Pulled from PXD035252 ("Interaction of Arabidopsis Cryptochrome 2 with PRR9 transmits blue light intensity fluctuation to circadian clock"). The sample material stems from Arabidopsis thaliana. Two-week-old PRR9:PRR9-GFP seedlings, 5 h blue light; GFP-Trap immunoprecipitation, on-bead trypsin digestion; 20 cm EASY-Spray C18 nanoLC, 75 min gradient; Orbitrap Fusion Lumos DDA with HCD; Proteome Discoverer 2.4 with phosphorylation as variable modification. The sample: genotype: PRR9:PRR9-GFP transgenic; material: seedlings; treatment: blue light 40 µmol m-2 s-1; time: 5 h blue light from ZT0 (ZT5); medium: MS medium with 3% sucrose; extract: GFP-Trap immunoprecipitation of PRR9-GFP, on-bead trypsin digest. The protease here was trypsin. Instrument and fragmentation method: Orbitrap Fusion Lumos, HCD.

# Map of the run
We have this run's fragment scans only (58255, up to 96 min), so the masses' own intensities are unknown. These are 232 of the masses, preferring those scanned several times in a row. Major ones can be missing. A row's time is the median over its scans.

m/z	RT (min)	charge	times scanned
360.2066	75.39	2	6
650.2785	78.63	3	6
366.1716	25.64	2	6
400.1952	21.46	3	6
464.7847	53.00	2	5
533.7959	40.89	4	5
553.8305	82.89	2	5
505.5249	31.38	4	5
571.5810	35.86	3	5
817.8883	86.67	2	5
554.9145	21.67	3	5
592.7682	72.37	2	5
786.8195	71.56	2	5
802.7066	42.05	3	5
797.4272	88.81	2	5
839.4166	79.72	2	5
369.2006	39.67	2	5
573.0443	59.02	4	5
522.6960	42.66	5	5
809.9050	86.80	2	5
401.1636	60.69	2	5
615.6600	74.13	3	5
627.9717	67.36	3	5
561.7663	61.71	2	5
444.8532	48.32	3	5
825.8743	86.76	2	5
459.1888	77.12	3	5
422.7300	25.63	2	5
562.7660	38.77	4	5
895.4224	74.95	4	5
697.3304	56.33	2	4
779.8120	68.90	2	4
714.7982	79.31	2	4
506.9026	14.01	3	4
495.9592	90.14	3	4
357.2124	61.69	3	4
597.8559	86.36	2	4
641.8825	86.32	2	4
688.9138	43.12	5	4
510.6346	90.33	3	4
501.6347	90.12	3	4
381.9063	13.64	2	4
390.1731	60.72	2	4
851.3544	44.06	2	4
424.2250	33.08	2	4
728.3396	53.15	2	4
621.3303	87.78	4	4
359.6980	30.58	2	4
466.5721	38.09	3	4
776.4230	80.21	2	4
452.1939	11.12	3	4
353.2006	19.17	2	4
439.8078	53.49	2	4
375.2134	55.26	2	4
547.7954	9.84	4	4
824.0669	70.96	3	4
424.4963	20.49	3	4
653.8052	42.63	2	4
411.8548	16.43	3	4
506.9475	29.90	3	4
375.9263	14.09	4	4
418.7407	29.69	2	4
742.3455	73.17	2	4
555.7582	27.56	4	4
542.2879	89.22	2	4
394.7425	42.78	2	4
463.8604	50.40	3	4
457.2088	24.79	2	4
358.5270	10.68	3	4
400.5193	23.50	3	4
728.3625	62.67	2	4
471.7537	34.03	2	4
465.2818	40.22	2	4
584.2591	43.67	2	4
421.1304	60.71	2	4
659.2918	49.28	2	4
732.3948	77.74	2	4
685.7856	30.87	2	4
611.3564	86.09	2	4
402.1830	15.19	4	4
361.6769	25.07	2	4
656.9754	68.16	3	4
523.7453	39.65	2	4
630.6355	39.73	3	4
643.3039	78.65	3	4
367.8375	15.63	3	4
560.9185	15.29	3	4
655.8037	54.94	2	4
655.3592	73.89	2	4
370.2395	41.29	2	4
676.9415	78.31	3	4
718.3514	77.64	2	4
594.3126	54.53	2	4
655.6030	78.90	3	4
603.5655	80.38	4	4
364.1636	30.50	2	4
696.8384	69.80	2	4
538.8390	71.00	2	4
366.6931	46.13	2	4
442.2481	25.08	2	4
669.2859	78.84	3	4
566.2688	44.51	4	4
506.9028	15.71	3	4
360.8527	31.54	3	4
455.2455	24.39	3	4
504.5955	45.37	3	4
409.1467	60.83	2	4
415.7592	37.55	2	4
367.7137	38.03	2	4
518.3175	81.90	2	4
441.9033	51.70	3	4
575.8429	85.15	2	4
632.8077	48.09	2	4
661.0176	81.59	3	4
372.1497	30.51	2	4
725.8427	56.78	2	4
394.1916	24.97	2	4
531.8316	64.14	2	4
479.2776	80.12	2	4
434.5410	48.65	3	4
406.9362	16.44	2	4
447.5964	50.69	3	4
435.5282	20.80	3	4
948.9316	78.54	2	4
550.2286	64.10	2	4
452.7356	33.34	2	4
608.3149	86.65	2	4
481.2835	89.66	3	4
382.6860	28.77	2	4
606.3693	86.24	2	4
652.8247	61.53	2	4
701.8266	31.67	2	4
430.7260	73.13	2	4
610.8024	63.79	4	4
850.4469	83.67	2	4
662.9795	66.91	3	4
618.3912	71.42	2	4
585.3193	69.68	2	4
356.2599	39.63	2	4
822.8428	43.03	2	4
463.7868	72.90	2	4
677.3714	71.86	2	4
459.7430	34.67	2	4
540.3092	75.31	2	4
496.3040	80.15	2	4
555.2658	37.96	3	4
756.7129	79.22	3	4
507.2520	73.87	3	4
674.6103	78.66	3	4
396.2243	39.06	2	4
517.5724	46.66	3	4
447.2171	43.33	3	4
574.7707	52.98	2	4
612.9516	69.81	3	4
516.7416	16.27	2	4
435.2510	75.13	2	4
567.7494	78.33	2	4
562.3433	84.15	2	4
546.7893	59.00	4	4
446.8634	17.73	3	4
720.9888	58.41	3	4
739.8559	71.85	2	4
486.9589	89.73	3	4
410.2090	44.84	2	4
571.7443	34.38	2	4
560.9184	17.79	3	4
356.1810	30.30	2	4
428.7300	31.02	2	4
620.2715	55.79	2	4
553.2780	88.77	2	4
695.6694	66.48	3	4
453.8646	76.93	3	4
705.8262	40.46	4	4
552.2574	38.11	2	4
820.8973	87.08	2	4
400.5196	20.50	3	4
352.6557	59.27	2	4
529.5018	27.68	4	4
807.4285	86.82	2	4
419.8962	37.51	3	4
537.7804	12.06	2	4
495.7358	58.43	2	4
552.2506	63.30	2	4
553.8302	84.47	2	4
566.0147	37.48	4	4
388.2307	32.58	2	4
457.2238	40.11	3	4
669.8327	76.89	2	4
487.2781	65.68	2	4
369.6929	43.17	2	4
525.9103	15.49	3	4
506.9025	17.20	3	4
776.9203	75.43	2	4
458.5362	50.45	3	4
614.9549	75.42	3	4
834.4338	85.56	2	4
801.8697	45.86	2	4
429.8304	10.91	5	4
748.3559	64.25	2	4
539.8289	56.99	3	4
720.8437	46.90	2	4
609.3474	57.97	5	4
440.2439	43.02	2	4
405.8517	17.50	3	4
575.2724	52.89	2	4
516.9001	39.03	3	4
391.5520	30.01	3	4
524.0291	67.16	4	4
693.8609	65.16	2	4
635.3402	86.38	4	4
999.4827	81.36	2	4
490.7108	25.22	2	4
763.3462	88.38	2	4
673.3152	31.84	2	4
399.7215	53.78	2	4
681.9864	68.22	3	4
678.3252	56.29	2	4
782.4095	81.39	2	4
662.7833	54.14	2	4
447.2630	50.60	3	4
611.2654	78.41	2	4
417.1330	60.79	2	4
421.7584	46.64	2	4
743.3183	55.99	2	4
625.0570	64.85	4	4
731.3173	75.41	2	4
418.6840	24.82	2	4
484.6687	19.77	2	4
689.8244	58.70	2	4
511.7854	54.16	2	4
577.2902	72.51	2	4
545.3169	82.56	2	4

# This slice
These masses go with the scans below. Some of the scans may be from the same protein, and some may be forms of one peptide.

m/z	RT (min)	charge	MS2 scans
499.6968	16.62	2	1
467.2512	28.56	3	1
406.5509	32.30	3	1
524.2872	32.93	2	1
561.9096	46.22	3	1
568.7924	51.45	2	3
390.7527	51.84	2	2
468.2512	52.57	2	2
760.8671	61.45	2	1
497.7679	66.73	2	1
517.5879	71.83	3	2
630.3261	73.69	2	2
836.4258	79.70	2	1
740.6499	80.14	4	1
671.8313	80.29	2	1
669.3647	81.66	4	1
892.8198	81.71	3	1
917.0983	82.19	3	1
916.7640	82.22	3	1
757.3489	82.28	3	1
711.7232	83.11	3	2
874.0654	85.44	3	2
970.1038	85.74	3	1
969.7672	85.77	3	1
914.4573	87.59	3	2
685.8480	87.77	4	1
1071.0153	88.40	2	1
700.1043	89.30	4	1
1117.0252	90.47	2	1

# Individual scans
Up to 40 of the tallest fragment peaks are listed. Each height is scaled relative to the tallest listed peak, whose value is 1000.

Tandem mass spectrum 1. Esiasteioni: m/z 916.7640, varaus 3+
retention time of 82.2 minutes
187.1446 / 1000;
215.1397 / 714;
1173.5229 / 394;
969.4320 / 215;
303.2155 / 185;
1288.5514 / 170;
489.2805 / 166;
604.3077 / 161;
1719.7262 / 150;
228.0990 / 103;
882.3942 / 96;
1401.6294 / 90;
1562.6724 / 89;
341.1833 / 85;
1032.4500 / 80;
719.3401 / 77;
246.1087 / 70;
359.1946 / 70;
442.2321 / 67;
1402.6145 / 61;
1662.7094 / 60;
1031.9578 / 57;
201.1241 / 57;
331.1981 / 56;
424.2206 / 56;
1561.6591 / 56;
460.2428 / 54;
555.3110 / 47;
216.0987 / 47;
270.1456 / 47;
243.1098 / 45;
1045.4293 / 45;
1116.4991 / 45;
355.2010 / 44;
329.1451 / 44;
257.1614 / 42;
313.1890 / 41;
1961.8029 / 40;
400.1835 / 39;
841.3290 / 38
Proposed sequence: TLISSAITNQGTC(cam)LDGFSYDDADRK
Estimated probability: 99%
Protein: Pectinesterase 2 (PME2, Q42534)
Matched peaks:
a2 187.1446
b2 215.1397
y10 1173.5229
y8 969.4320
y2 303.2155
y11 1288.5514
y4 489.2805
y5 604.3077
y15 1719.7262
int(SSA-H2O) 228.0990
y7 882.3942
y12 1401.6294
y13 M+1 1562.6724
y6 719.3401
int(SSA) 246.1087
int(ISSA) 359.1946
y14 1662.7094
y18^2+ 1031.9578
int(IS) 201.1241
y13 1561.6591
b6-H2O 555.3110
int(TN) 216.0987
int(NQ) 243.1098
y9 1116.4991

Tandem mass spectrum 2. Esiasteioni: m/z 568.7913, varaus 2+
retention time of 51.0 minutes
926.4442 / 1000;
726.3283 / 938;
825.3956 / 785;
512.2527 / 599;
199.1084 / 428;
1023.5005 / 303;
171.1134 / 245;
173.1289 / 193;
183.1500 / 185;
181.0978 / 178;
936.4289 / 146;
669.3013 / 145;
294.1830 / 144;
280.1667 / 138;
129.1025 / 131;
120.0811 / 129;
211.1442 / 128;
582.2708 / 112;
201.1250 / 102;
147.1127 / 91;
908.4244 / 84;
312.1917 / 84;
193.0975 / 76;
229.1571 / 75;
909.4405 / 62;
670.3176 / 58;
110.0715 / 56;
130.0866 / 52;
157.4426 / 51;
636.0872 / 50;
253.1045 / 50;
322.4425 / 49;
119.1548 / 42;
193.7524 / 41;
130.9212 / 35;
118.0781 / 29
Proposed sequence: IPTVGSC(cam)QFK
Estimated probability: 99%
Protein: 2S seed storage protein 5 (SESA5, Q9FH31)
Matched peaks:
y8 926.4442
y6 726.3283
y7 825.3956
y9^2+ 512.2527
int(PT) 199.1084
y9 1023.5005
int(PT-CO) 171.1134
int(TV-CO) 173.1289
a2 183.1500
int(PT-H2O) 181.0978
y5 669.3013
y2 294.1830
y1-H2O 129.1025
Imm-F 120.0811
b2 211.1442
y4 582.2708
int(TV) 201.1250
y1 147.1127
y8-H2O 908.4244
b3 312.1917
y1-NH3 130.0866

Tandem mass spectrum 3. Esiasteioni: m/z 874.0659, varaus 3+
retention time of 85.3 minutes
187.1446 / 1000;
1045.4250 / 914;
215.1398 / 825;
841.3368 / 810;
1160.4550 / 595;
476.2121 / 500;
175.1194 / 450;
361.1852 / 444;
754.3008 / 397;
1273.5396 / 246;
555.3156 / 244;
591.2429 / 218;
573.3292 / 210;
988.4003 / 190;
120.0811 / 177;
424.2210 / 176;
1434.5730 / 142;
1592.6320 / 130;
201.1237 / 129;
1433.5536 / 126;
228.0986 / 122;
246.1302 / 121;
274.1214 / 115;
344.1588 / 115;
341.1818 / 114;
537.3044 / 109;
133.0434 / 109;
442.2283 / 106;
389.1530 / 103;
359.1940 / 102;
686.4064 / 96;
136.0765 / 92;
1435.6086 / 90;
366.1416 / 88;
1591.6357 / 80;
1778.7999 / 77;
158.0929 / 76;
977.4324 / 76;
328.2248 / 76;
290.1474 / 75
Compared with scan 1, the neutral mass is about 128.09 Da lighter. Recurring here: that scan's b2. Shifted by that mass: scan 1's y2 to 175.1194 (y1 here), y4 to 361.1852 (y3 here), y5 to 476.2121 (y4 here), y6 to 591.2429 (y5 here), y7 to 754.3008 (y6 here).
Proposed sequence: TLISSAITNQGTC(cam)LDGFSYDDADR
Estimated probability: 99%
Protein: Pectinesterase 2 (PME2, Q42534)
Matched peaks:
a2 187.1446
y9 1045.4250
b2 215.1398
y7 841.3368
y10 1160.4550
y4 476.2121
y1 175.1194
y3 361.1852
y6 754.3008
y11 1273.5396
b6-H2O 555.3156
y5 591.2429
b6 573.3292
y8 988.4003
Imm-F 120.0811
y14 M+1 1592.6320
int(IS) 201.1237
int(C(cam)L-CO) 246.1302
int(C(cam)L) 274.1214
y3-NH3 344.1588
Imm-C(cam) 133.0434
int(C(cam)LD) 389.1530
int(ISSA) 359.1940
b7 686.4064
Imm-Y 136.0765
y14 1591.6357
y1-NH3 158.0929
b3 328.2248
y2 290.1474

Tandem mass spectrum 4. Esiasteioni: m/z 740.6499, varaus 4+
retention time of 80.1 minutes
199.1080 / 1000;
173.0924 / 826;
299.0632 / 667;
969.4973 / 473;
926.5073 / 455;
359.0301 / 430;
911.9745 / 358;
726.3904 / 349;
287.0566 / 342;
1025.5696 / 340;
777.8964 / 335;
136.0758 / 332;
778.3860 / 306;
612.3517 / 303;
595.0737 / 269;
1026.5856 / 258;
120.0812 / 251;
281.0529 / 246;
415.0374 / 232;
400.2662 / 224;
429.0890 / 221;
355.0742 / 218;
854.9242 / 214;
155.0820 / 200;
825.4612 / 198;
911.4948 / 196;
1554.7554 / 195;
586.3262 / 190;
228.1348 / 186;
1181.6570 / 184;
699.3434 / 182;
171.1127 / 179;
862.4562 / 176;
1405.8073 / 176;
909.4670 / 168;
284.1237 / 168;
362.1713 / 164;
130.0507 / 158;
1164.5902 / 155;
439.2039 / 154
Proposed sequence: ERANEVKEGLEEAVPGIIVTVNPDKPR
Estimated probability: 90%
Protein: Selenoprotein H (AXX17_At2g20090, A0A178VR88)
Matched peaks:
y8 926.5073
y6 726.3904
y9 1025.5696
b14^2+ 777.8964
y5 612.3517
y3 400.2662
b16^2+ 854.9242
y7 825.4612
b14 1554.7554
b6 699.3434
y13 1405.8073
y8-NH3 909.4670

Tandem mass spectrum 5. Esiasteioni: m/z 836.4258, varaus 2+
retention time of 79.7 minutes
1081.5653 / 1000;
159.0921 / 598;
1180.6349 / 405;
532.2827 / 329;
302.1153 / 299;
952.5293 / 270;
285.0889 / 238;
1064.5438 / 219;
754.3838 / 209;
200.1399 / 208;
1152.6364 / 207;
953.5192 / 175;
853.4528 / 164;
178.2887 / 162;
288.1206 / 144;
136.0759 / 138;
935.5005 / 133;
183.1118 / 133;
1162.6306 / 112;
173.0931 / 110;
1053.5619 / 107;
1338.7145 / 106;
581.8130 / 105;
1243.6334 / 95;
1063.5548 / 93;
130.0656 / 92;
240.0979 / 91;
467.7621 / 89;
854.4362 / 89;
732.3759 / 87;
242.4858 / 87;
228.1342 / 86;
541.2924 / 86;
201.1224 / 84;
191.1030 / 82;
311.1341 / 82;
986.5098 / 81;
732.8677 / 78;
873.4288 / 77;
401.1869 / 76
Proposed sequence: QVSARPDVVEVWDAT
Estimated probability: 90%
Protein: Spliceosome associated protein-like (F17L22.120, Q9SVT1)
Matched peaks:
b10 1081.5653
Imm-W 159.0921
b11 1180.6349
b10-H2O^2+ 532.2827
int(WD) 302.1153
b9 952.5293
b10-NH3 1064.5438
b7 754.3838
a2 200.1399
a11 1152.6364
b8 853.4528
y3-H2O 288.1206
b9-NH3 935.5005
b11-H2O 1162.6306
y2-H2O 173.0931
b11-H2O^2+ 581.8130
b10-H2O 1063.5548
b9-H2O^2+ 467.7621
b13-H2O^2+ 732.3759
b2 228.1342
b10^2+ 541.2924
y2 191.1030
b13-NH3^2+ 732.8677

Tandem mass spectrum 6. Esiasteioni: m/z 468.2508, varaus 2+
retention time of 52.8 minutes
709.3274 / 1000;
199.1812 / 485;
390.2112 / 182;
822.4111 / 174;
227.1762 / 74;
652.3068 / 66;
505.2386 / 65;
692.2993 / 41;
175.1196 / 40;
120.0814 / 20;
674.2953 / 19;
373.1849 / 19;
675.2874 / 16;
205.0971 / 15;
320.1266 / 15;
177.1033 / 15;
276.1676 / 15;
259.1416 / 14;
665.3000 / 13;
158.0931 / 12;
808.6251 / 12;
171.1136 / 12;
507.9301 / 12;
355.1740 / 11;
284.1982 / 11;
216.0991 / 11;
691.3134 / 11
Proposed sequence: IIGFDNTR
Estimated probability: 99%
Protein: Ribulose bisphosphate carboxylase small subunit 1A, chloroplastic (RBCS-1A, P10795) (or a close relative)
Matched peaks:
y6 709.3274
a2 199.1812
y3 390.2112
y7 822.4111
b2 227.1762
y5 652.3068
y4 505.2386
y6-NH3 692.2993
y1 175.1196
Imm-F 120.0814
y3-NH3 373.1849
int(GF) 205.0971
int(GFD) 320.1266
int(GF-CO) 177.1033
y2 276.1676
y2-NH3 259.1416
y1-NH3 158.0931
int(IG) 171.1136
b3 284.1982
int(NT) 216.0991
y6-H2O 691.3134

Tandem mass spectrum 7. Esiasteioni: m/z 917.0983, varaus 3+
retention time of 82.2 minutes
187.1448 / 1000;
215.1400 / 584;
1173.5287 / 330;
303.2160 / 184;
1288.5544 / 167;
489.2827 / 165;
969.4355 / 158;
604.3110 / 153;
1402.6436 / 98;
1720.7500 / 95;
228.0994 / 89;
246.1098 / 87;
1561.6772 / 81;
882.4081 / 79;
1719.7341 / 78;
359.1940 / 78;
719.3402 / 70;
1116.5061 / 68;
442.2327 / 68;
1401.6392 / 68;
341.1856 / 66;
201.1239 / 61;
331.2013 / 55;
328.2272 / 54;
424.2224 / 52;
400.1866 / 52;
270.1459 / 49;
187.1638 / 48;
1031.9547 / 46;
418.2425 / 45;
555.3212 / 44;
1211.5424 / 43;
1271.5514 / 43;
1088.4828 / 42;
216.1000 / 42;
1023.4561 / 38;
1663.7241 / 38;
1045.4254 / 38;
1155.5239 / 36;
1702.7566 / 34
Proposed sequence: TLISSAITNQGTC(cam)LDGFSYDDADRK isolated at M+1
Estimated probability: 99%
Protein: Pectinesterase 2 (PME2, Q42534)
Matched peaks:
a2 187.1448
b2 215.1400
y10 1173.5287
y2 303.2160
y11 1288.5544
y4 489.2827
y8 969.4355
y5 604.3110
y12 M+1 1402.6436
y15 M+1 1720.7500
int(SSA-H2O) 228.0994
int(SSA) 246.1098
y13 1561.6772
y7 882.4081
y15 1719.7341
int(ISSA) 359.1940
y6 719.3402
y9 1116.5061
y12 1401.6392
int(IS) 201.1239
b3 328.2272
y18^2+ 1031.9547
y3 418.2425
b6-H2O 555.3212
y19^2+ 1088.4828
int(TN) 216.1000
y10-H2O 1155.5239

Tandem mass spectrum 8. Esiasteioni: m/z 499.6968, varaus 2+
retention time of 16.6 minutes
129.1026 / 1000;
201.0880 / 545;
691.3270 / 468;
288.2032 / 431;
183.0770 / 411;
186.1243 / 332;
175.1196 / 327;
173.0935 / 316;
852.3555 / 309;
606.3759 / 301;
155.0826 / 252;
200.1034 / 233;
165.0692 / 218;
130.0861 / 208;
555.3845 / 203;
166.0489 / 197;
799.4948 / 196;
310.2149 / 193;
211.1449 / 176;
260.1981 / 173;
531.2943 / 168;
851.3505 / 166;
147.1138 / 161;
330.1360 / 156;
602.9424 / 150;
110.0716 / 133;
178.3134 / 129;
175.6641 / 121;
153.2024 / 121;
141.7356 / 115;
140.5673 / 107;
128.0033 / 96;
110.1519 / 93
Proposed sequence: M(ox)C(cam)C(cam)NELR
Estimated probability: 99%
Protein: 2S seed storage protein 5 (SESA5, Q9FH31)
Matched peaks:
y5 691.3270
y2 288.2032
y1 175.1196
y4 531.2943
y6 851.3505

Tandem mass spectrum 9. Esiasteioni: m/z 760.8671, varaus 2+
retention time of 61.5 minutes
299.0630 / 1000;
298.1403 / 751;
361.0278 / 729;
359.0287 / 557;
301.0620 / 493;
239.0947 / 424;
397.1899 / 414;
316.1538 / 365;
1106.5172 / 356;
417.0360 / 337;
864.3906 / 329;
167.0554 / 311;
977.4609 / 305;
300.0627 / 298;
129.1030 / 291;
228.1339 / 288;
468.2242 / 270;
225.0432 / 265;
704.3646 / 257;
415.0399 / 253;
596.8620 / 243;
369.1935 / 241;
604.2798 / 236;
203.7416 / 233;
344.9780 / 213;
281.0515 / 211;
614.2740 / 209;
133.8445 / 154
Proposed sequence: DSLVELC(cam)SQDVQK
Estimated probability: 90%
Protein: Protein REBELOTE (RBL, Q0WVH0)
Matched peaks:
b3-H2O 298.1403
b3 316.1538
y9 1106.5172
y7 864.3906
y8 977.4609
y1-H2O 129.1030
y6 704.3646

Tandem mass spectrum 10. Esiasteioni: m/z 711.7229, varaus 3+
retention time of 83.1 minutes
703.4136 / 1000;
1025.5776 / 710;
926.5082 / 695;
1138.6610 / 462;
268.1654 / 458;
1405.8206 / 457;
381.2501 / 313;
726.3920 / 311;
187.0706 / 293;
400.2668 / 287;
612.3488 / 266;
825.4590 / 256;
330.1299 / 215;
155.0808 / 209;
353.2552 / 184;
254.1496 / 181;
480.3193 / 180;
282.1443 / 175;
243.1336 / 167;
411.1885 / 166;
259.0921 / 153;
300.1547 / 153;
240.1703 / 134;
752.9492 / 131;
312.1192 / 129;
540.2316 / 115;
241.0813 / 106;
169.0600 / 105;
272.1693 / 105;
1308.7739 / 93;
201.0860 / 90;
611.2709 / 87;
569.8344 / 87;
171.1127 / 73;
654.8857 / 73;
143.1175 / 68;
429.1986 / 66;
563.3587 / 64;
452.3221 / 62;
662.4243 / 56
Against scan 4, the neutral mass is about 826.42 Da lighter. Shared peaks include scan 4's y3, y5, y6, y7, y8, y9 and y13.
Proposed sequence: EGLEEAVPGIIVTVNPDKPR
Estimated probability: 99%
Protein: Selenoprotein H (AXX17_At2g20090, A0A178VR88)
Matched peaks:
y13^2+ 703.4136
y9 1025.5776
y8 926.5082
y10 1138.6610
int(AVP) 268.1654
y13 1405.8206
int(PGII) 381.2501
y6 726.3920
b2 187.0706
y3 400.2668
y5 612.3488
y7 825.4590
int(EEA) 330.1299
int(PG) 155.0808
int(VPG) 254.1496
int(PGIIV) 480.3193
b3-H2O 282.1443
int(LE) 243.1336
b4-H2O 411.1885
int(EE) 259.0921
b3 300.1547
y14^2+ 752.9492
int(EEA-H2O) 312.1192
b5-H2O 540.2316
int(EE-H2O) 241.0813
b2-H2O 169.0600
y2 272.1693
y12 1308.7739
int(EA) 201.0860
b6-H2O 611.2709
y10^2+ 569.8344
int(GL) 171.1127
y12^2+ 654.8857
int(GL-CO) 143.1175
b4 429.1986

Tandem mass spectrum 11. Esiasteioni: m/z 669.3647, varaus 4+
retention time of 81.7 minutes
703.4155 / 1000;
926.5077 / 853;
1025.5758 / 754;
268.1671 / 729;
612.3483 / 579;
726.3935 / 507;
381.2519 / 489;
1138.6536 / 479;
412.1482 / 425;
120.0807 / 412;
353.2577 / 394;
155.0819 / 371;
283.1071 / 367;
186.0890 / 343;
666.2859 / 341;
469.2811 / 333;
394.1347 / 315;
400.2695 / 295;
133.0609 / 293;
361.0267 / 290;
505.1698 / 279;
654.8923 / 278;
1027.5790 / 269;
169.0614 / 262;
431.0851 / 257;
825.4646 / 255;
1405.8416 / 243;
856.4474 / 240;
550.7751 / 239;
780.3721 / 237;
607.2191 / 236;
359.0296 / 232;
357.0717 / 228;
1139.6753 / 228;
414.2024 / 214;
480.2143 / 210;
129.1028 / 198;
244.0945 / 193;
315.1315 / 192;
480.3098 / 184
Against scan 4, this peptide measures about 285.14 Da lighter. Recurring here: scan 4's y3, y5, y6, y7, y8 and y9. Shifted by that mass: scan 4's b6 to 414.2024 (b4 here).
Proposed sequence: ANEVKEGLEEAVPGIIVTVNPDKPR
Estimated probability: 99%
Protein: Selenoprotein H (AXX17_At2g20090, A0A178VR88)
Matched peaks:
y13^2+ 703.4155
y8 926.5077
y9 1025.5758
int(AVP) 268.1671
y5 612.3483
y6 726.3935
int(PGII) 381.2519
y10 1138.6536
int(PG) 155.0819
b2 186.0890
y13^3+ 469.2811
y3 400.2695
y12^2+ 654.8923
b2-NH3 169.0614
y7 825.4646
y13 1405.8416
b4 414.2024
int(NE) 244.0945
b3 315.1315

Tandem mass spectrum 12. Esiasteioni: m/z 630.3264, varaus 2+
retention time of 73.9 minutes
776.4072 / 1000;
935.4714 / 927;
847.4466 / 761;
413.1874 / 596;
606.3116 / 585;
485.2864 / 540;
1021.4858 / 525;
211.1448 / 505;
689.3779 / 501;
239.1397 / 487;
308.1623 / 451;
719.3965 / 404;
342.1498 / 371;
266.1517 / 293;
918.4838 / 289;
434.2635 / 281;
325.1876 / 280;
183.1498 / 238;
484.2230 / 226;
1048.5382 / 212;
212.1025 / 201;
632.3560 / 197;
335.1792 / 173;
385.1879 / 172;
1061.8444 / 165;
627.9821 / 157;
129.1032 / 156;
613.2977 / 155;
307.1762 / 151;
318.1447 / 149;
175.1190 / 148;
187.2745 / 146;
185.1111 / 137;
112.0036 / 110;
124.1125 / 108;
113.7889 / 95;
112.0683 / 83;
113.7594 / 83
Proposed sequence: NPISEIGDSLSK
Estimated probability: 90%
Protein: Leucine-rich repeat (LRR) family protein (At5g22320, A0A5S9Y680)
Matched peaks:
y9 935.4714
y6 606.3116
b3-NH3 308.1623
y7 719.3965
y4 434.2635
b3 325.1876
b2 212.1025
y1-H2O 129.1032
b3-H2O 307.1762

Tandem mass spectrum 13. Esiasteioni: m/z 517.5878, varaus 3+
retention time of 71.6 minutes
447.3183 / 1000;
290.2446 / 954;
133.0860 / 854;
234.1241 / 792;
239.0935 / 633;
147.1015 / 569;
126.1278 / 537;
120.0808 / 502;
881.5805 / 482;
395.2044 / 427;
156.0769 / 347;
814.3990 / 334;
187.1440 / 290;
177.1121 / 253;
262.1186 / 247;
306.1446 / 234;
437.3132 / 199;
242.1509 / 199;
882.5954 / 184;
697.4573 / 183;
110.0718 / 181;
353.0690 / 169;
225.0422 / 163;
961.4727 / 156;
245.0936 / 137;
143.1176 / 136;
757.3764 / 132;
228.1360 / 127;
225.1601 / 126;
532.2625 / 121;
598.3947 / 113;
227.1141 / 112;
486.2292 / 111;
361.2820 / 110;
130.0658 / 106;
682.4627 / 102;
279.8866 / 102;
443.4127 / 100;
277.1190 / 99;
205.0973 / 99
Proposed sequence: NFTLNFGPQHPAAH
Estimated probability: 99%
Protein: NADH dehydrogenase [ubiquinone] iron-sulfur protein 2 (NAD7, P93306)
Matched peaks:
a2 234.1241
Imm-F 120.0808
y4 395.2044
y1 156.0769
y8 814.3990
b2 262.1186
Imm-H 110.0718
y9 961.4727
b2-NH3 245.0936
y7 757.3764
y5 532.2625
y2 227.1141

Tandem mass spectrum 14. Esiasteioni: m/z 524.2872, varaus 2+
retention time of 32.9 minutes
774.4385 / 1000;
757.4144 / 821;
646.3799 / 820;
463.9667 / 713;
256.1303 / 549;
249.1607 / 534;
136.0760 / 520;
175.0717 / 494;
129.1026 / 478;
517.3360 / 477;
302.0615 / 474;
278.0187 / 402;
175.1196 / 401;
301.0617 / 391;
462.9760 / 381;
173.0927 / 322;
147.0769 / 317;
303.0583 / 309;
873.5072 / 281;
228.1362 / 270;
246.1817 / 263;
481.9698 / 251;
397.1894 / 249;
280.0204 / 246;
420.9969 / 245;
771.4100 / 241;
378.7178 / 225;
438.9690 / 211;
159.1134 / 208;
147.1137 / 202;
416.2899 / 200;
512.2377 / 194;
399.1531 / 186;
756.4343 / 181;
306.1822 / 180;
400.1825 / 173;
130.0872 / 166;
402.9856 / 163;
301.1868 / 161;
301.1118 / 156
Proposed sequence: SSVQETGLVK
Estimated probability: 99%
Protein: Leucine-rich repeat (LRR) family protein (At5g22320, A0A5S9Y680)
Matched peaks:
y7 774.4385
y7-NH3 757.4144
y6 646.3799
b3-H2O 256.1303
b2 175.0717
y1-H2O 129.1026
y5 517.3360
a2 147.0769
y8 873.5072
int(VQ) 228.1362
y2 246.1817
y7-H2O^2+ 378.7178
y1 147.1137
y4 416.2899
y7-H2O 756.4343
y1-NH3 130.0872

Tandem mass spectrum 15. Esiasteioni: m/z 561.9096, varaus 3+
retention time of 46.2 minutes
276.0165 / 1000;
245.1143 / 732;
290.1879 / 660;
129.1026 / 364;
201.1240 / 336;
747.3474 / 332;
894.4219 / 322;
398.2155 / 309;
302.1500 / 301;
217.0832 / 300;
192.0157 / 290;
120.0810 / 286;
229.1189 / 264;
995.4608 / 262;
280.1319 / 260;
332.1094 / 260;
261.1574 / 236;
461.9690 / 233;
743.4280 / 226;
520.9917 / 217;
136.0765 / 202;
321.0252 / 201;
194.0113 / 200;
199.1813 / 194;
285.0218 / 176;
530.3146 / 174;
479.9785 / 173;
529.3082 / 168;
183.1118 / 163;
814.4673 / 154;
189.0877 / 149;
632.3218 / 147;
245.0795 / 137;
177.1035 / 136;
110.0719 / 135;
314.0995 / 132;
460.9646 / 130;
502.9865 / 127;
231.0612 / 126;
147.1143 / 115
Proposed sequence: LDTDDETFDAYHNK
Estimated probability: 99%
Protein: Leucine-rich repeat (LRR) family protein (At5g22320, A0A5S9Y680)
Matched peaks:
y1-H2O 129.1026
a2 201.1240
y6 747.3474
y7 894.4219
y3 398.2155
Imm-F 120.0810
b2 229.1189
y8 995.4608
int(DTD) 332.1094
y2 261.1574
Imm-Y 136.0765
y5 632.3218
Imm-H 110.0719
int(DTD-H2O) 314.0995
y1 147.1143

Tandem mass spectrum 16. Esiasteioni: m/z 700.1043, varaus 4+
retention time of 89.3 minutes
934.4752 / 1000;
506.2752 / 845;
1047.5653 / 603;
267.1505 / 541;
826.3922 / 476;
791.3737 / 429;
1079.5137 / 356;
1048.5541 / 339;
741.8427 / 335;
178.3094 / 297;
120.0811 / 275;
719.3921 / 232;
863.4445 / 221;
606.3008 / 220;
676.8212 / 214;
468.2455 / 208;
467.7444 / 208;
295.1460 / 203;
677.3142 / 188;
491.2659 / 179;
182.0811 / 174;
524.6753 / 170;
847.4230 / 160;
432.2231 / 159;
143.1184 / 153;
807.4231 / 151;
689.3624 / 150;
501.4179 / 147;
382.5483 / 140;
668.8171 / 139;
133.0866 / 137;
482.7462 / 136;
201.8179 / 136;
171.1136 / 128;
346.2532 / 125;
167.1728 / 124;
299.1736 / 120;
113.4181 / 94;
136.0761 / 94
Proposed sequence: (cam)-SPNHLISGALVAVEC(cam)IDENSKPSFR
Estimated probability: 20%
Runners-up: SPNH(cam)LISGALVAVEC(cam)IDENSKPSFR, 15%
The site of the modification is ambiguous.
Protein: Pollen Ole e 1 allergen and extensin family protein (AN1_LOCUS22352, A0A654G1E4), if the peptide is right
Matched peaks, assuming the first:
b9 934.4752
y4 506.2752
b10 1047.5653
y14^2+ 826.3922
y9 1079.5137
Imm-F 120.0811
b6 719.3921
b8 863.4445
b5 606.3008
y11^2+ 676.8212
b9^2+ M+1 468.2455
b9^2+ 467.7444
b8^2+ 432.2231
int(VA-CO) 143.1184
y8^2+ 482.7462
int(VA) 171.1136

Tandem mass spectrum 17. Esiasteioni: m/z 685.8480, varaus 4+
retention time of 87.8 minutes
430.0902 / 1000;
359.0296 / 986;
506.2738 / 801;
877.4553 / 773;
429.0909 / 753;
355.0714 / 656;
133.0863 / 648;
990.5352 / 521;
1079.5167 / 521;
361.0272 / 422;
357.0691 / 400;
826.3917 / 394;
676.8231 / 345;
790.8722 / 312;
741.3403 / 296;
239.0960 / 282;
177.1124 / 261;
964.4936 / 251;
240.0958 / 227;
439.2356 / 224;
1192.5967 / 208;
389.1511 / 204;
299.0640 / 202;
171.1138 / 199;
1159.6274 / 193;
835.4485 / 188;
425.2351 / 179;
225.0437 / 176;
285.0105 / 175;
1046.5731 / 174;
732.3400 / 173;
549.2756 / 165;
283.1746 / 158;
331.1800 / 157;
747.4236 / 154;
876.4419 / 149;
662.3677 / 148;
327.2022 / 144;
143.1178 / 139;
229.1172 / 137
Proposed sequence: SPNHLISGALVAVEC(cam)IDENSKPSFR
Estimated probability: 99%
Protein: Pollen Ole e 1 allergen and extensin family protein (AN1_LOCUS22352, A0A654G1E4)
Matched peaks:
y4 506.2738
b9 877.4553
b10 990.5352
y9 1079.5167
y14^2+ 826.3917
y11^2+ 676.8231
y13^2+ 790.8722
y12^2+ 741.3403
y8 964.4936
b9^2+ 439.2356
y10 1192.5967
int(VEC(cam)) 389.1511
y7 835.4485
y12-H2O^2+ 732.3400
b5 549.2756
b6 662.3677

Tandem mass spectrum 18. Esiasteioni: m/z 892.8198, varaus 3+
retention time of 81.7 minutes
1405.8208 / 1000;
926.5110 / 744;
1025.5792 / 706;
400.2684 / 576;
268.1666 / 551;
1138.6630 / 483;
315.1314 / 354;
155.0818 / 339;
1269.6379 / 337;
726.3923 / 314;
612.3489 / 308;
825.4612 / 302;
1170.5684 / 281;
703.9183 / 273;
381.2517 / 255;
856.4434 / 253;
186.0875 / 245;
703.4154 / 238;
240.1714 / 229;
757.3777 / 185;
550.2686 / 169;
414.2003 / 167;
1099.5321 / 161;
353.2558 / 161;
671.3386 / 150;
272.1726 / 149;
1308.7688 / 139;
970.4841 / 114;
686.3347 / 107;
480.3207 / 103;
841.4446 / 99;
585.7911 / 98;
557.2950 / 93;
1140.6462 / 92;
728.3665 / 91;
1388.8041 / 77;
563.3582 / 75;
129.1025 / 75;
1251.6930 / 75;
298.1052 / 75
Proposed sequence: ANEVKEGLEEAVPGIIVTVNPDKPR isolated at M+2
Estimated probability: 99%
Protein: Selenoprotein H (AXX17_At2g20090, A0A178VR88)
Matched peaks:
y13 1405.8208
y8 926.5110
y9 1025.5792
y3 400.2684
int(AVP) 268.1666
y10 1138.6630
b3 315.1314
int(PG) 155.0818
b12 1269.6379
y6 726.3923
y5 612.3489
y7 825.4612
b11 1170.5684
y13^2+ M+1 703.9183
int(PGII) 381.2517
b2 186.0875
y13^2+ 703.4154
b10^2+ 550.2686
b4 414.2003
b10 1099.5321
b6 671.3386
y2 272.1726
y12 1308.7688
b9 970.4841
int(PGIIV) 480.3207
b8 841.4446
b11^2+ 585.7911
b7 728.3665
y13-NH3 1388.8041
b3-NH3 298.1052

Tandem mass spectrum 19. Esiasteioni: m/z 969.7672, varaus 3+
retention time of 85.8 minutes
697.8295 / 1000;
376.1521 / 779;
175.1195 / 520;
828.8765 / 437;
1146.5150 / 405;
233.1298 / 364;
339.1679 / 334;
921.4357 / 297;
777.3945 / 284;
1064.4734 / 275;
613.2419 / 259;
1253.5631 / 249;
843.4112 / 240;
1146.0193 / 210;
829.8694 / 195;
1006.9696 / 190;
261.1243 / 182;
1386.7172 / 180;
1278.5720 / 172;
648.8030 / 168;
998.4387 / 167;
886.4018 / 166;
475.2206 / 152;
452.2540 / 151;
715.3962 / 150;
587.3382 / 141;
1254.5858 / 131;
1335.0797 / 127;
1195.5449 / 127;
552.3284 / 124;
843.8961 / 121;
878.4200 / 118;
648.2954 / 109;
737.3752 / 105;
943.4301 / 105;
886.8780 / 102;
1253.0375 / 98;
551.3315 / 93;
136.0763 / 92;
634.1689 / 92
Proposed sequence: AAPYDVYDQLDFDVPVGTRGDC(cam)YDR
Estimated probability: 90%
Protein: NADH dehydrogenase [ubiquinone] iron-sulfur protein 2 (NAD7, P93306)
Matched peaks:
y12^2+ 697.8295
int(PYD) 376.1521
y1 175.1195
y14^2+ 828.8765
y19^2+ M+1 1146.5150
int(PY-CO) 233.1298
y18^2+ 1064.4734
y4 613.2419
y19^2+ 1146.0193
y17^2+ 1006.9696
int(PY) 261.1243
y11-NH3 1278.5720
y11^2+ M+1 648.8030
y17-NH3^2+ 998.4387
y15^2+ 886.4018
int(PYDV) 475.2206
y20^2+ 1195.5449
y11^2+ 648.2954
Imm-Y 136.0763

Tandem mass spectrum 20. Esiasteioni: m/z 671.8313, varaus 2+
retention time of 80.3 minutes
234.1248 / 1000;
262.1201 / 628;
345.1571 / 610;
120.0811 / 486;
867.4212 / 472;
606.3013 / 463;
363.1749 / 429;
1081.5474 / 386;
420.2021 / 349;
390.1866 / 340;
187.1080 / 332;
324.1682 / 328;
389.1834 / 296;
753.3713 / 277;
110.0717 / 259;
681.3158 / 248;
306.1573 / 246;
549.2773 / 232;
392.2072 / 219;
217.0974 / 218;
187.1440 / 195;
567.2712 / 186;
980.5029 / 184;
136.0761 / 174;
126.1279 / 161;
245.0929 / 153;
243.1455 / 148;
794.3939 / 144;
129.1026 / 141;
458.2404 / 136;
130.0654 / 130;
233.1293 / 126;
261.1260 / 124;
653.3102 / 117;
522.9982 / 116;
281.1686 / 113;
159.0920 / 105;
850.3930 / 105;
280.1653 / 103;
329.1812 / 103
Relative to scan 13, this peptide measures about 208.09 Da lighter. The peaks in common include scan 13's b2. Shifted by that mass: scan 13's y4 to 187.1080 (y2 here), y5 to 324.1682 (y3 here), y7 to 549.2773 (y5 here), y8 to 606.3013 (y6 here), y9 to 753.3713 (y7 here).
Proposed sequence: NFTLNFGPQHPA
Estimated probability: 99%
Protein: NADH dehydrogenase [ubiquinone] iron-sulfur protein 2 (NAD7, P93306)
Matched peaks:
a2 234.1248
b2 262.1201
b3-H2O 345.1571
Imm-F 120.0811
y8 867.4212
y6 606.3013
y10 1081.5474
int(GPQH) 420.2021
y2 187.1080
y3 324.1682
y7 753.3713
Imm-H 110.0717
y3-H2O 306.1573
y5 549.2773
y9 980.5029
b2-NH3 245.0929
b7 794.3939
b4-H2O 458.2404
y8-NH3 850.3930
int(TLN) 329.1812

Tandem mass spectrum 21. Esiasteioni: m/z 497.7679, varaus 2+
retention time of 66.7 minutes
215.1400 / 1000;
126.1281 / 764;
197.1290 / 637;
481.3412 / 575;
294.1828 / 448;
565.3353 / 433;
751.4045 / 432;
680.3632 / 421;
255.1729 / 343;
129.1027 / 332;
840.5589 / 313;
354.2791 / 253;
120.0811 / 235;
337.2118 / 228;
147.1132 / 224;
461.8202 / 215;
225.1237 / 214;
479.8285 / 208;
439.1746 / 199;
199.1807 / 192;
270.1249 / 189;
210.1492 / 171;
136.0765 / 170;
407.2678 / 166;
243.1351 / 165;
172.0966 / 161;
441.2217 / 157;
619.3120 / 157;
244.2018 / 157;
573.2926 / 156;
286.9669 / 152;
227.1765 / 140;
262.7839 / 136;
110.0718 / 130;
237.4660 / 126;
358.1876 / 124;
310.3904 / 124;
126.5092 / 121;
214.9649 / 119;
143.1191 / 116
Proposed sequence: ELADGTLFK isolated at M+1
Estimated probability: 99%
Protein: Phospholipid--sterol O-acyltransferase (PSAT, Q4VCM1)
Matched peaks:
a2 215.1400
y2 294.1828
y5 565.3353
y7 751.4045
y6 680.3632
y1-H2O 129.1027
Imm-F 120.0811
y1 147.1132
b2-H2O 225.1237
y3 407.2678
b2 243.1351

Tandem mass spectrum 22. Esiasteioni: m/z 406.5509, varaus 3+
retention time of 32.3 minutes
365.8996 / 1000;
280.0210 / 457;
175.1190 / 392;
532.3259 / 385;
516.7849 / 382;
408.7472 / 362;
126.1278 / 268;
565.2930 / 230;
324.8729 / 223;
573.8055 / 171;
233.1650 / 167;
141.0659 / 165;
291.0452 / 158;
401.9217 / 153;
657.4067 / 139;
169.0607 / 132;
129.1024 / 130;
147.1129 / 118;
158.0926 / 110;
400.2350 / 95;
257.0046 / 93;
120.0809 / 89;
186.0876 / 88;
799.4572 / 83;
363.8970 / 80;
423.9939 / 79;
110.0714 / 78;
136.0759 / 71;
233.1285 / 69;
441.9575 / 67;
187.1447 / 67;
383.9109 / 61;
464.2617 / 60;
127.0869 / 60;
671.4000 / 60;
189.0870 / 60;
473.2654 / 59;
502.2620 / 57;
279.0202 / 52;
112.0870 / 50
Proposed sequence: ANSEQRPFLR
Estimated probability: 99%
Protein: Protein REBELOTE (RBL, Q0WVH0)
Matched peaks:
y1 175.1190
y4 532.3259
y8^2+ 516.7849
y6^2+ 408.7472
y9-NH3^2+ 565.2930
y9^2+ 573.8055
b2-NH3 169.0607
a2 158.0926
y6-NH3^2+ 400.2350
Imm-F 120.0809
b2 186.0876
y6-NH3 799.4572
y7-H2O^2+ 464.2617
y5-NH3 671.4000
y7^2+ 473.2654
Imm-R-NH3 112.0870

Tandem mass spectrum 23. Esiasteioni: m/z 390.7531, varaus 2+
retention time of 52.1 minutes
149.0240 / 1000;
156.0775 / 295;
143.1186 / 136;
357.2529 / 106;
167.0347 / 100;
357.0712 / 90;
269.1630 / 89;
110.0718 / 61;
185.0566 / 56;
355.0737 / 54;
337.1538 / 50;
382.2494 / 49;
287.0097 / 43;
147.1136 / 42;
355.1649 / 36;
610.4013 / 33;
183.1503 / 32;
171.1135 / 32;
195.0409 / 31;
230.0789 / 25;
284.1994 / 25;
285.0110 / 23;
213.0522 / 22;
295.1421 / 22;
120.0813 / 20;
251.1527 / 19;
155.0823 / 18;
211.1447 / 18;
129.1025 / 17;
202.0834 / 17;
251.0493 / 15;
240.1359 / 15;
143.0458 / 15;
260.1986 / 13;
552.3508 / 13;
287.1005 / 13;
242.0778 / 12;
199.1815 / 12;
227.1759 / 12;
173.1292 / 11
Proposed sequence: GLGPVPIK
Estimated probability: 90%
Protein: Subtilisin-like protease SBT1.5 (SBT1.5, Q9LUM3)
Matched peaks:
a2 143.1186
y3 357.2529
y1 147.1136
y6 610.4013
b2 171.1135
y1-H2O 129.1025
y2 260.1986

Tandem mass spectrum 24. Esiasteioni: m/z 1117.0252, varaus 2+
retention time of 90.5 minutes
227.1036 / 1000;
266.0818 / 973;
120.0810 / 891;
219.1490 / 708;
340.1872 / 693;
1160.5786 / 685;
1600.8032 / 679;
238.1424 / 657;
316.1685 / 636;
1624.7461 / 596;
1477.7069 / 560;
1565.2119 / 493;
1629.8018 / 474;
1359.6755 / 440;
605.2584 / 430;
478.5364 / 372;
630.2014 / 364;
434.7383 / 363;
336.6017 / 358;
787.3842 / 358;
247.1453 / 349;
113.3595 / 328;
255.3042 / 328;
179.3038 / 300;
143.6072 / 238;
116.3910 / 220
Proposed sequence: VFSAGFFTFRPENQPEIC(cam)S
Estimated probability: 90%
Protein: Pollen Ole e 1 allergen and extensin family protein (AN1_LOCUS22352, A0A654G1E4)
Matched peaks:
y2 266.0818
Imm-F 120.0810
a2 219.1490
int(PEI) 340.1872
b10 1160.5786
b3-H2O 316.1685
y13 1624.7461
y5 605.2584
b2 247.1453

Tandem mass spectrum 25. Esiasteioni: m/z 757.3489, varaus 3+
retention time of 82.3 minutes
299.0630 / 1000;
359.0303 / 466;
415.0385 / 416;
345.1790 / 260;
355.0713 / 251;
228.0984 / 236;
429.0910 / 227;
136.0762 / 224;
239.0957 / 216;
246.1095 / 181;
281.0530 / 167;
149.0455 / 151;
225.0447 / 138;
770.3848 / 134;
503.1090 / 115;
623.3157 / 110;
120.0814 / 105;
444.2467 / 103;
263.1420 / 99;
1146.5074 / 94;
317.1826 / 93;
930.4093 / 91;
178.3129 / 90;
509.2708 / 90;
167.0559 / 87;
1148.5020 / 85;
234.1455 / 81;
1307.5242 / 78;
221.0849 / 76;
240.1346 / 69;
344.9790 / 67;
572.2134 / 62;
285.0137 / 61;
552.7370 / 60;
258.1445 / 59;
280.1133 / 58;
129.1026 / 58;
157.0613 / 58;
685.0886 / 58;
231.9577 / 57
Proposed sequence: SSAVVVGTVYC(cam)DTC(cam)FNGAFSK isolated at M+1
Estimated probability: 90%
Protein: Pollen Ole e 1 allergen and extensin family protein (AN1_LOCUS22352, A0A654G1E4)
Matched peaks:
b4 345.1790
b3-H2O 228.0984
Imm-Y 136.0762
b3 246.1095
y7 770.3848
y6 623.3157
Imm-F 120.0814
b5 444.2467
a4 317.1826
y8 930.4093
y5 509.2708
y2 234.1455
int(SAV-H2O) 240.1346
int(SAV) 258.1445
y1-H2O 129.1026
b2-H2O 157.0613

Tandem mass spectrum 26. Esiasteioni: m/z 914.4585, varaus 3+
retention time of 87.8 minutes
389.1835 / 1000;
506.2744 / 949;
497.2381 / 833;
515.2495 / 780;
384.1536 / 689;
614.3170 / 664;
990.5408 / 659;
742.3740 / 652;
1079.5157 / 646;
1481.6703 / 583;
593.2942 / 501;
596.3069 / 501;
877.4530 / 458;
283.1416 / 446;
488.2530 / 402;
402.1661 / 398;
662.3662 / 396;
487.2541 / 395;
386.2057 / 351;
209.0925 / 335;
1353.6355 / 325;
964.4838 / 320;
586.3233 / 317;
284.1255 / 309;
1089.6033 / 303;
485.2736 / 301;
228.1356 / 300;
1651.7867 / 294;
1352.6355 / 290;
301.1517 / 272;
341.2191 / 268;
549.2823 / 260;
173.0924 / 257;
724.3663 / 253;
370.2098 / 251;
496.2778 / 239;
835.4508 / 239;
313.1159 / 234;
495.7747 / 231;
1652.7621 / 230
Proposed sequence: SPNHLISGALVAVEC(cam)IDENSKPSFR isolated at M+1
Estimated probability: 90%
Protein: Pollen Ole e 1 allergen and extensin family protein (AN1_LOCUS22352, A0A654G1E4)
Matched peaks:
y4 506.2744
b10 990.5408
y9 1079.5157
y12 1481.6703
b9 877.4530
b6 662.3662
b10-NH3^2+ 487.2541
y11 M+1 1353.6355
y8 964.4838
b11 1089.6033
y14 1651.7867
y11 1352.6355
int(GALV) 341.2191
b5 549.2823
b10^2+ M+1 496.2778
y7 835.4508
b10^2+ 495.7747

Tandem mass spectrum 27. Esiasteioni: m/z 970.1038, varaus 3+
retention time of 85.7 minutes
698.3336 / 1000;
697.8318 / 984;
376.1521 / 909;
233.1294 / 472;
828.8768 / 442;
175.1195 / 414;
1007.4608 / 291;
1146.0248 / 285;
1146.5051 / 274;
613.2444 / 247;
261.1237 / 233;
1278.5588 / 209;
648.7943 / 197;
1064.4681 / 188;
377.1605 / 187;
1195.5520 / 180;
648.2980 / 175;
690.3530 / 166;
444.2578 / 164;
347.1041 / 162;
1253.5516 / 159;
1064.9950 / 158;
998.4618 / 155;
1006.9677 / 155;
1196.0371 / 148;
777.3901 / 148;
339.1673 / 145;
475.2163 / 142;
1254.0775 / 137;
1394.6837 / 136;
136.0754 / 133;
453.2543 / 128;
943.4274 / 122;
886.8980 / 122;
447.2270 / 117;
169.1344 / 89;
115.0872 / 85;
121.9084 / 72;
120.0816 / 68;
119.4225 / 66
Proposed sequence: AAPYDVYDQLDFDVPVGTRGDC(cam)YDR isolated at M+1
Estimated probability: 90%
Protein: NADH dehydrogenase [ubiquinone] iron-sulfur protein 2 (NAD7, P93306)
Matched peaks:
y12^2+ M+1 698.3336
y12^2+ 697.8318
int(PYD) 376.1521
y14^2+ 828.8768
y1 175.1195
y17^2+ M+1 1007.4608
y19^2+ 1146.0248
y4 613.2444
y11-NH3 1278.5588
y11^2+ M+1 648.7943
y18^2+ 1064.4681
y20^2+ 1195.5520
y11^2+ 648.2980
y17-NH3^2+ 998.4618
y17^2+ 1006.9677
y12 1394.6837
Imm-Y 136.0754
a2 115.0872
Imm-F 120.0816

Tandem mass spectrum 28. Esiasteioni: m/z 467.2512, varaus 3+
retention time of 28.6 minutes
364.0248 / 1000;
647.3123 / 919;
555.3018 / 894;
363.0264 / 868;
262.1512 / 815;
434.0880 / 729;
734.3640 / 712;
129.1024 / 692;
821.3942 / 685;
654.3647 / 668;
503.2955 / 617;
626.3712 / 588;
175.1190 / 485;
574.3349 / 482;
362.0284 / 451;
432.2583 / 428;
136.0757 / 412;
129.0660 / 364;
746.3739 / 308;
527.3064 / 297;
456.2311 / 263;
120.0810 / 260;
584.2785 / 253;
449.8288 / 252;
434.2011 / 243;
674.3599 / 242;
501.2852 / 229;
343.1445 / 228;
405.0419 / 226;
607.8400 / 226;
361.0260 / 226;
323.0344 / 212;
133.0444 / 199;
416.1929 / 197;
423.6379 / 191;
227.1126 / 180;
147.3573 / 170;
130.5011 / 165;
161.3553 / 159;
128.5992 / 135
Proposed sequence: RANGGVVVGGVGDSR
Estimated probability: 98%
Protein: Zinc-finger homeodomain protein 8 (ZHD8, Q9LXG0)
Matched peaks:
y7 647.3123
b6 555.3018
y2 262.1512
b7 654.3647
a7 626.3712
y1 175.1190
y8 746.3739
a6 527.3064
b5 456.2311
y4 434.2011
y4-H2O 416.1929

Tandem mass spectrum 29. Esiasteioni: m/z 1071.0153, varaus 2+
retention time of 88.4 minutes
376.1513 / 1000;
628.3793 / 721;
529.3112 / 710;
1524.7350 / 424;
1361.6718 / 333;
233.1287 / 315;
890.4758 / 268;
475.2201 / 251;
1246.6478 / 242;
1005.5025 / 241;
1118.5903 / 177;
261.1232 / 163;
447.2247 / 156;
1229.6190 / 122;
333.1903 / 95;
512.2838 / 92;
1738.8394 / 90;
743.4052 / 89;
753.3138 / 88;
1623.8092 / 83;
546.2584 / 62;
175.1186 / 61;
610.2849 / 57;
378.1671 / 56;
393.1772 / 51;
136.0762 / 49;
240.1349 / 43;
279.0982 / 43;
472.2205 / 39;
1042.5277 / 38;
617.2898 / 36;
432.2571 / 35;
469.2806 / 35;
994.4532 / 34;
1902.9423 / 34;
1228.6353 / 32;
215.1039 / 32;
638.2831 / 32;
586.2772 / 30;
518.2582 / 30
Proposed sequence: AAPYDVYDQLDFDVPVGTR
Estimated probability: 99%
Protein: NADH dehydrogenase [ubiquinone] iron-sulfur protein 2 (NAD7, P93306)
Matched peaks:
int(PYD) 376.1513
y6 628.3793
y5 529.3112
y13 1524.7350
y12 1361.6718
int(PY-CO) 233.1287
y8 890.4758
int(PYDV) 475.2201
y11 1246.6478
y9 1005.5025
y10 1118.5903
int(PY) 261.1232
y11-NH3 1229.6190
y3 333.1903
y5-NH3 512.2838
y15 1738.8394
y7 743.4052
int(PYDVYD) 753.3138
y14 1623.8092
y1 175.1186
int(YDV) 378.1671
Imm-Y 136.0762
b3 240.1349
int(YD) 279.0982
b6 617.2898
y4 432.2571
y11-H2O 1228.6353
int(DV) 215.1039
int(PYDVY) 638.2831

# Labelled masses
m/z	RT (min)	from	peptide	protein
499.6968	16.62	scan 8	M(ox)C(cam)C(cam)NELR	SESA5
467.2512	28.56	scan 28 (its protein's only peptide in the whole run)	RANGGVVVGGVGDSR	ZHD8 (rests on one peptide)
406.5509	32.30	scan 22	ANSEQRPFLR	RBL
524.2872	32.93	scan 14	SSVQETGLVK	Leucine-rich repeat (LRR) family protein (A0A5S9Y680)
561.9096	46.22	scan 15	LDTDDETFDAYHNK	Leucine-rich repeat (LRR) family protein (A0A5S9Y680)
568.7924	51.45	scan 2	IPTVGSC(cam)QFK	SESA5
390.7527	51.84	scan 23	GLGPVPIK	SBT1.5
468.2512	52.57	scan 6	IIGFDNTR	RBCS-1A (or a close relative)
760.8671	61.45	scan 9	DSLVELC(cam)SQDVQK	RBL
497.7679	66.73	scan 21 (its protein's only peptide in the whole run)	ELADGTLFK isolated at M+1	PSAT (rests on one peptide)
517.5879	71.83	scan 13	NFTLNFGPQHPAAH	NAD7
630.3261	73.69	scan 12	NPISEIGDSLSK	Leucine-rich repeat (LRR) family protein (A0A5S9Y680)
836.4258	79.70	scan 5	QVSARPDVVEVWDAT	F17L22.120
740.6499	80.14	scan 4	ERANEVKEGLEEAVPGIIVTVNPDKPR	Selenoprotein H (A0A178VR88)
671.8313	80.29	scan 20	NFTLNFGPQHPA	NAD7
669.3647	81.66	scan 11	ANEVKEGLEEAVPGIIVTVNPDKPR	Selenoprotein H (A0A178VR88)
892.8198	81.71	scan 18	ANEVKEGLEEAVPGIIVTVNPDKPR isolated at M+2	Selenoprotein H (A0A178VR88)
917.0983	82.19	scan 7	TLISSAITNQGTC(cam)LDGFSYDDADRK isolated at M+1	PME2
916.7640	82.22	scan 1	TLISSAITNQGTC(cam)LDGFSYDDADRK	PME2
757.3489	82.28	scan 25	SSAVVVGTVYC(cam)DTC(cam)FNGAFSK isolated at M+1	Pollen Ole e 1 allergen and extensin family protein (A0A654G1E4)
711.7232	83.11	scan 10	EGLEEAVPGIIVTVNPDKPR	Selenoprotein H (A0A178VR88)
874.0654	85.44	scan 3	TLISSAITNQGTC(cam)LDGFSYDDADR	PME2
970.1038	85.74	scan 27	AAPYDVYDQLDFDVPVGTRGDC(cam)YDR isolated at M+1	NAD7
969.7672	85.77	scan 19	AAPYDVYDQLDFDVPVGTRGDC(cam)YDR	NAD7
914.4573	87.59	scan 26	SPNHLISGALVAVEC(cam)IDENSKPSFR isolated at M+1	Pollen Ole e 1 allergen and extensin family protein (A0A654G1E4)
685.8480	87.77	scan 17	SPNHLISGALVAVEC(cam)IDENSKPSFR	Pollen Ole e 1 allergen and extensin family protein (A0A654G1E4)
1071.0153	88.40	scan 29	AAPYDVYDQLDFDVPVGTR	NAD7
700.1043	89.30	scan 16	(cam)-SPNHLISGALVAVEC(cam)IDENSKPSFR (only a guess)	Pollen Ole e 1 allergen and extensin family protein (A0A654G1E4), if the peptide is right
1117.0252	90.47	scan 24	VFSAGFFTFRPENQPEIC(cam)S	Pollen Ole e 1 allergen and extensin family protein (A0A654G1E4)

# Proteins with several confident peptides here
- Scans 1, 3 and 7: 2 peptides of Pectinesterase 2 (PME2, Q42534). These scans cover residues 169-193 of its 587 residues.
- Scans 2 and 8: 2 peptides of 2S seed storage protein 5 (SESA5, Q9FH31). These scans cover residues 101-107 and 152-161 of its 165 residues.
- Scans 4, 10, 11 and 18: 3 peptides of Selenoprotein H (AXX17_At2g20090, A0A178VR88). These scans cover residues 116-142 of its 186 residues.
- Scans 9 and 22: 2 peptides of Protein REBELOTE (RBL, Q0WVH0). These scans cover residues 310-332 of its 594 residues.
- Scans 12, 14 and 15: 3 peptides of Leucine-rich repeat (LRR) family protein (At5g22320, A0A5S9Y680). These scans cover residues 139-150, 273-286 and 403-412 of its 452 residues.
- Scans 13, 19, 20, 27 and 29: 4 peptides of NADH dehydrogenase [ubiquinone] iron-sulfur protein 2 (NAD7, P93306). These scans cover residues 10-23 and 236-260 of its 394 residues.
- Scans 17, 24, 25 and 26: 3 peptides of Pollen Ole e 1 allergen and extensin family protein (AN1_LOCUS22352, A0A654G1E4). These scans cover residues 38-83 and 149-167 of its 406 residues. Scan 16 may belong here too.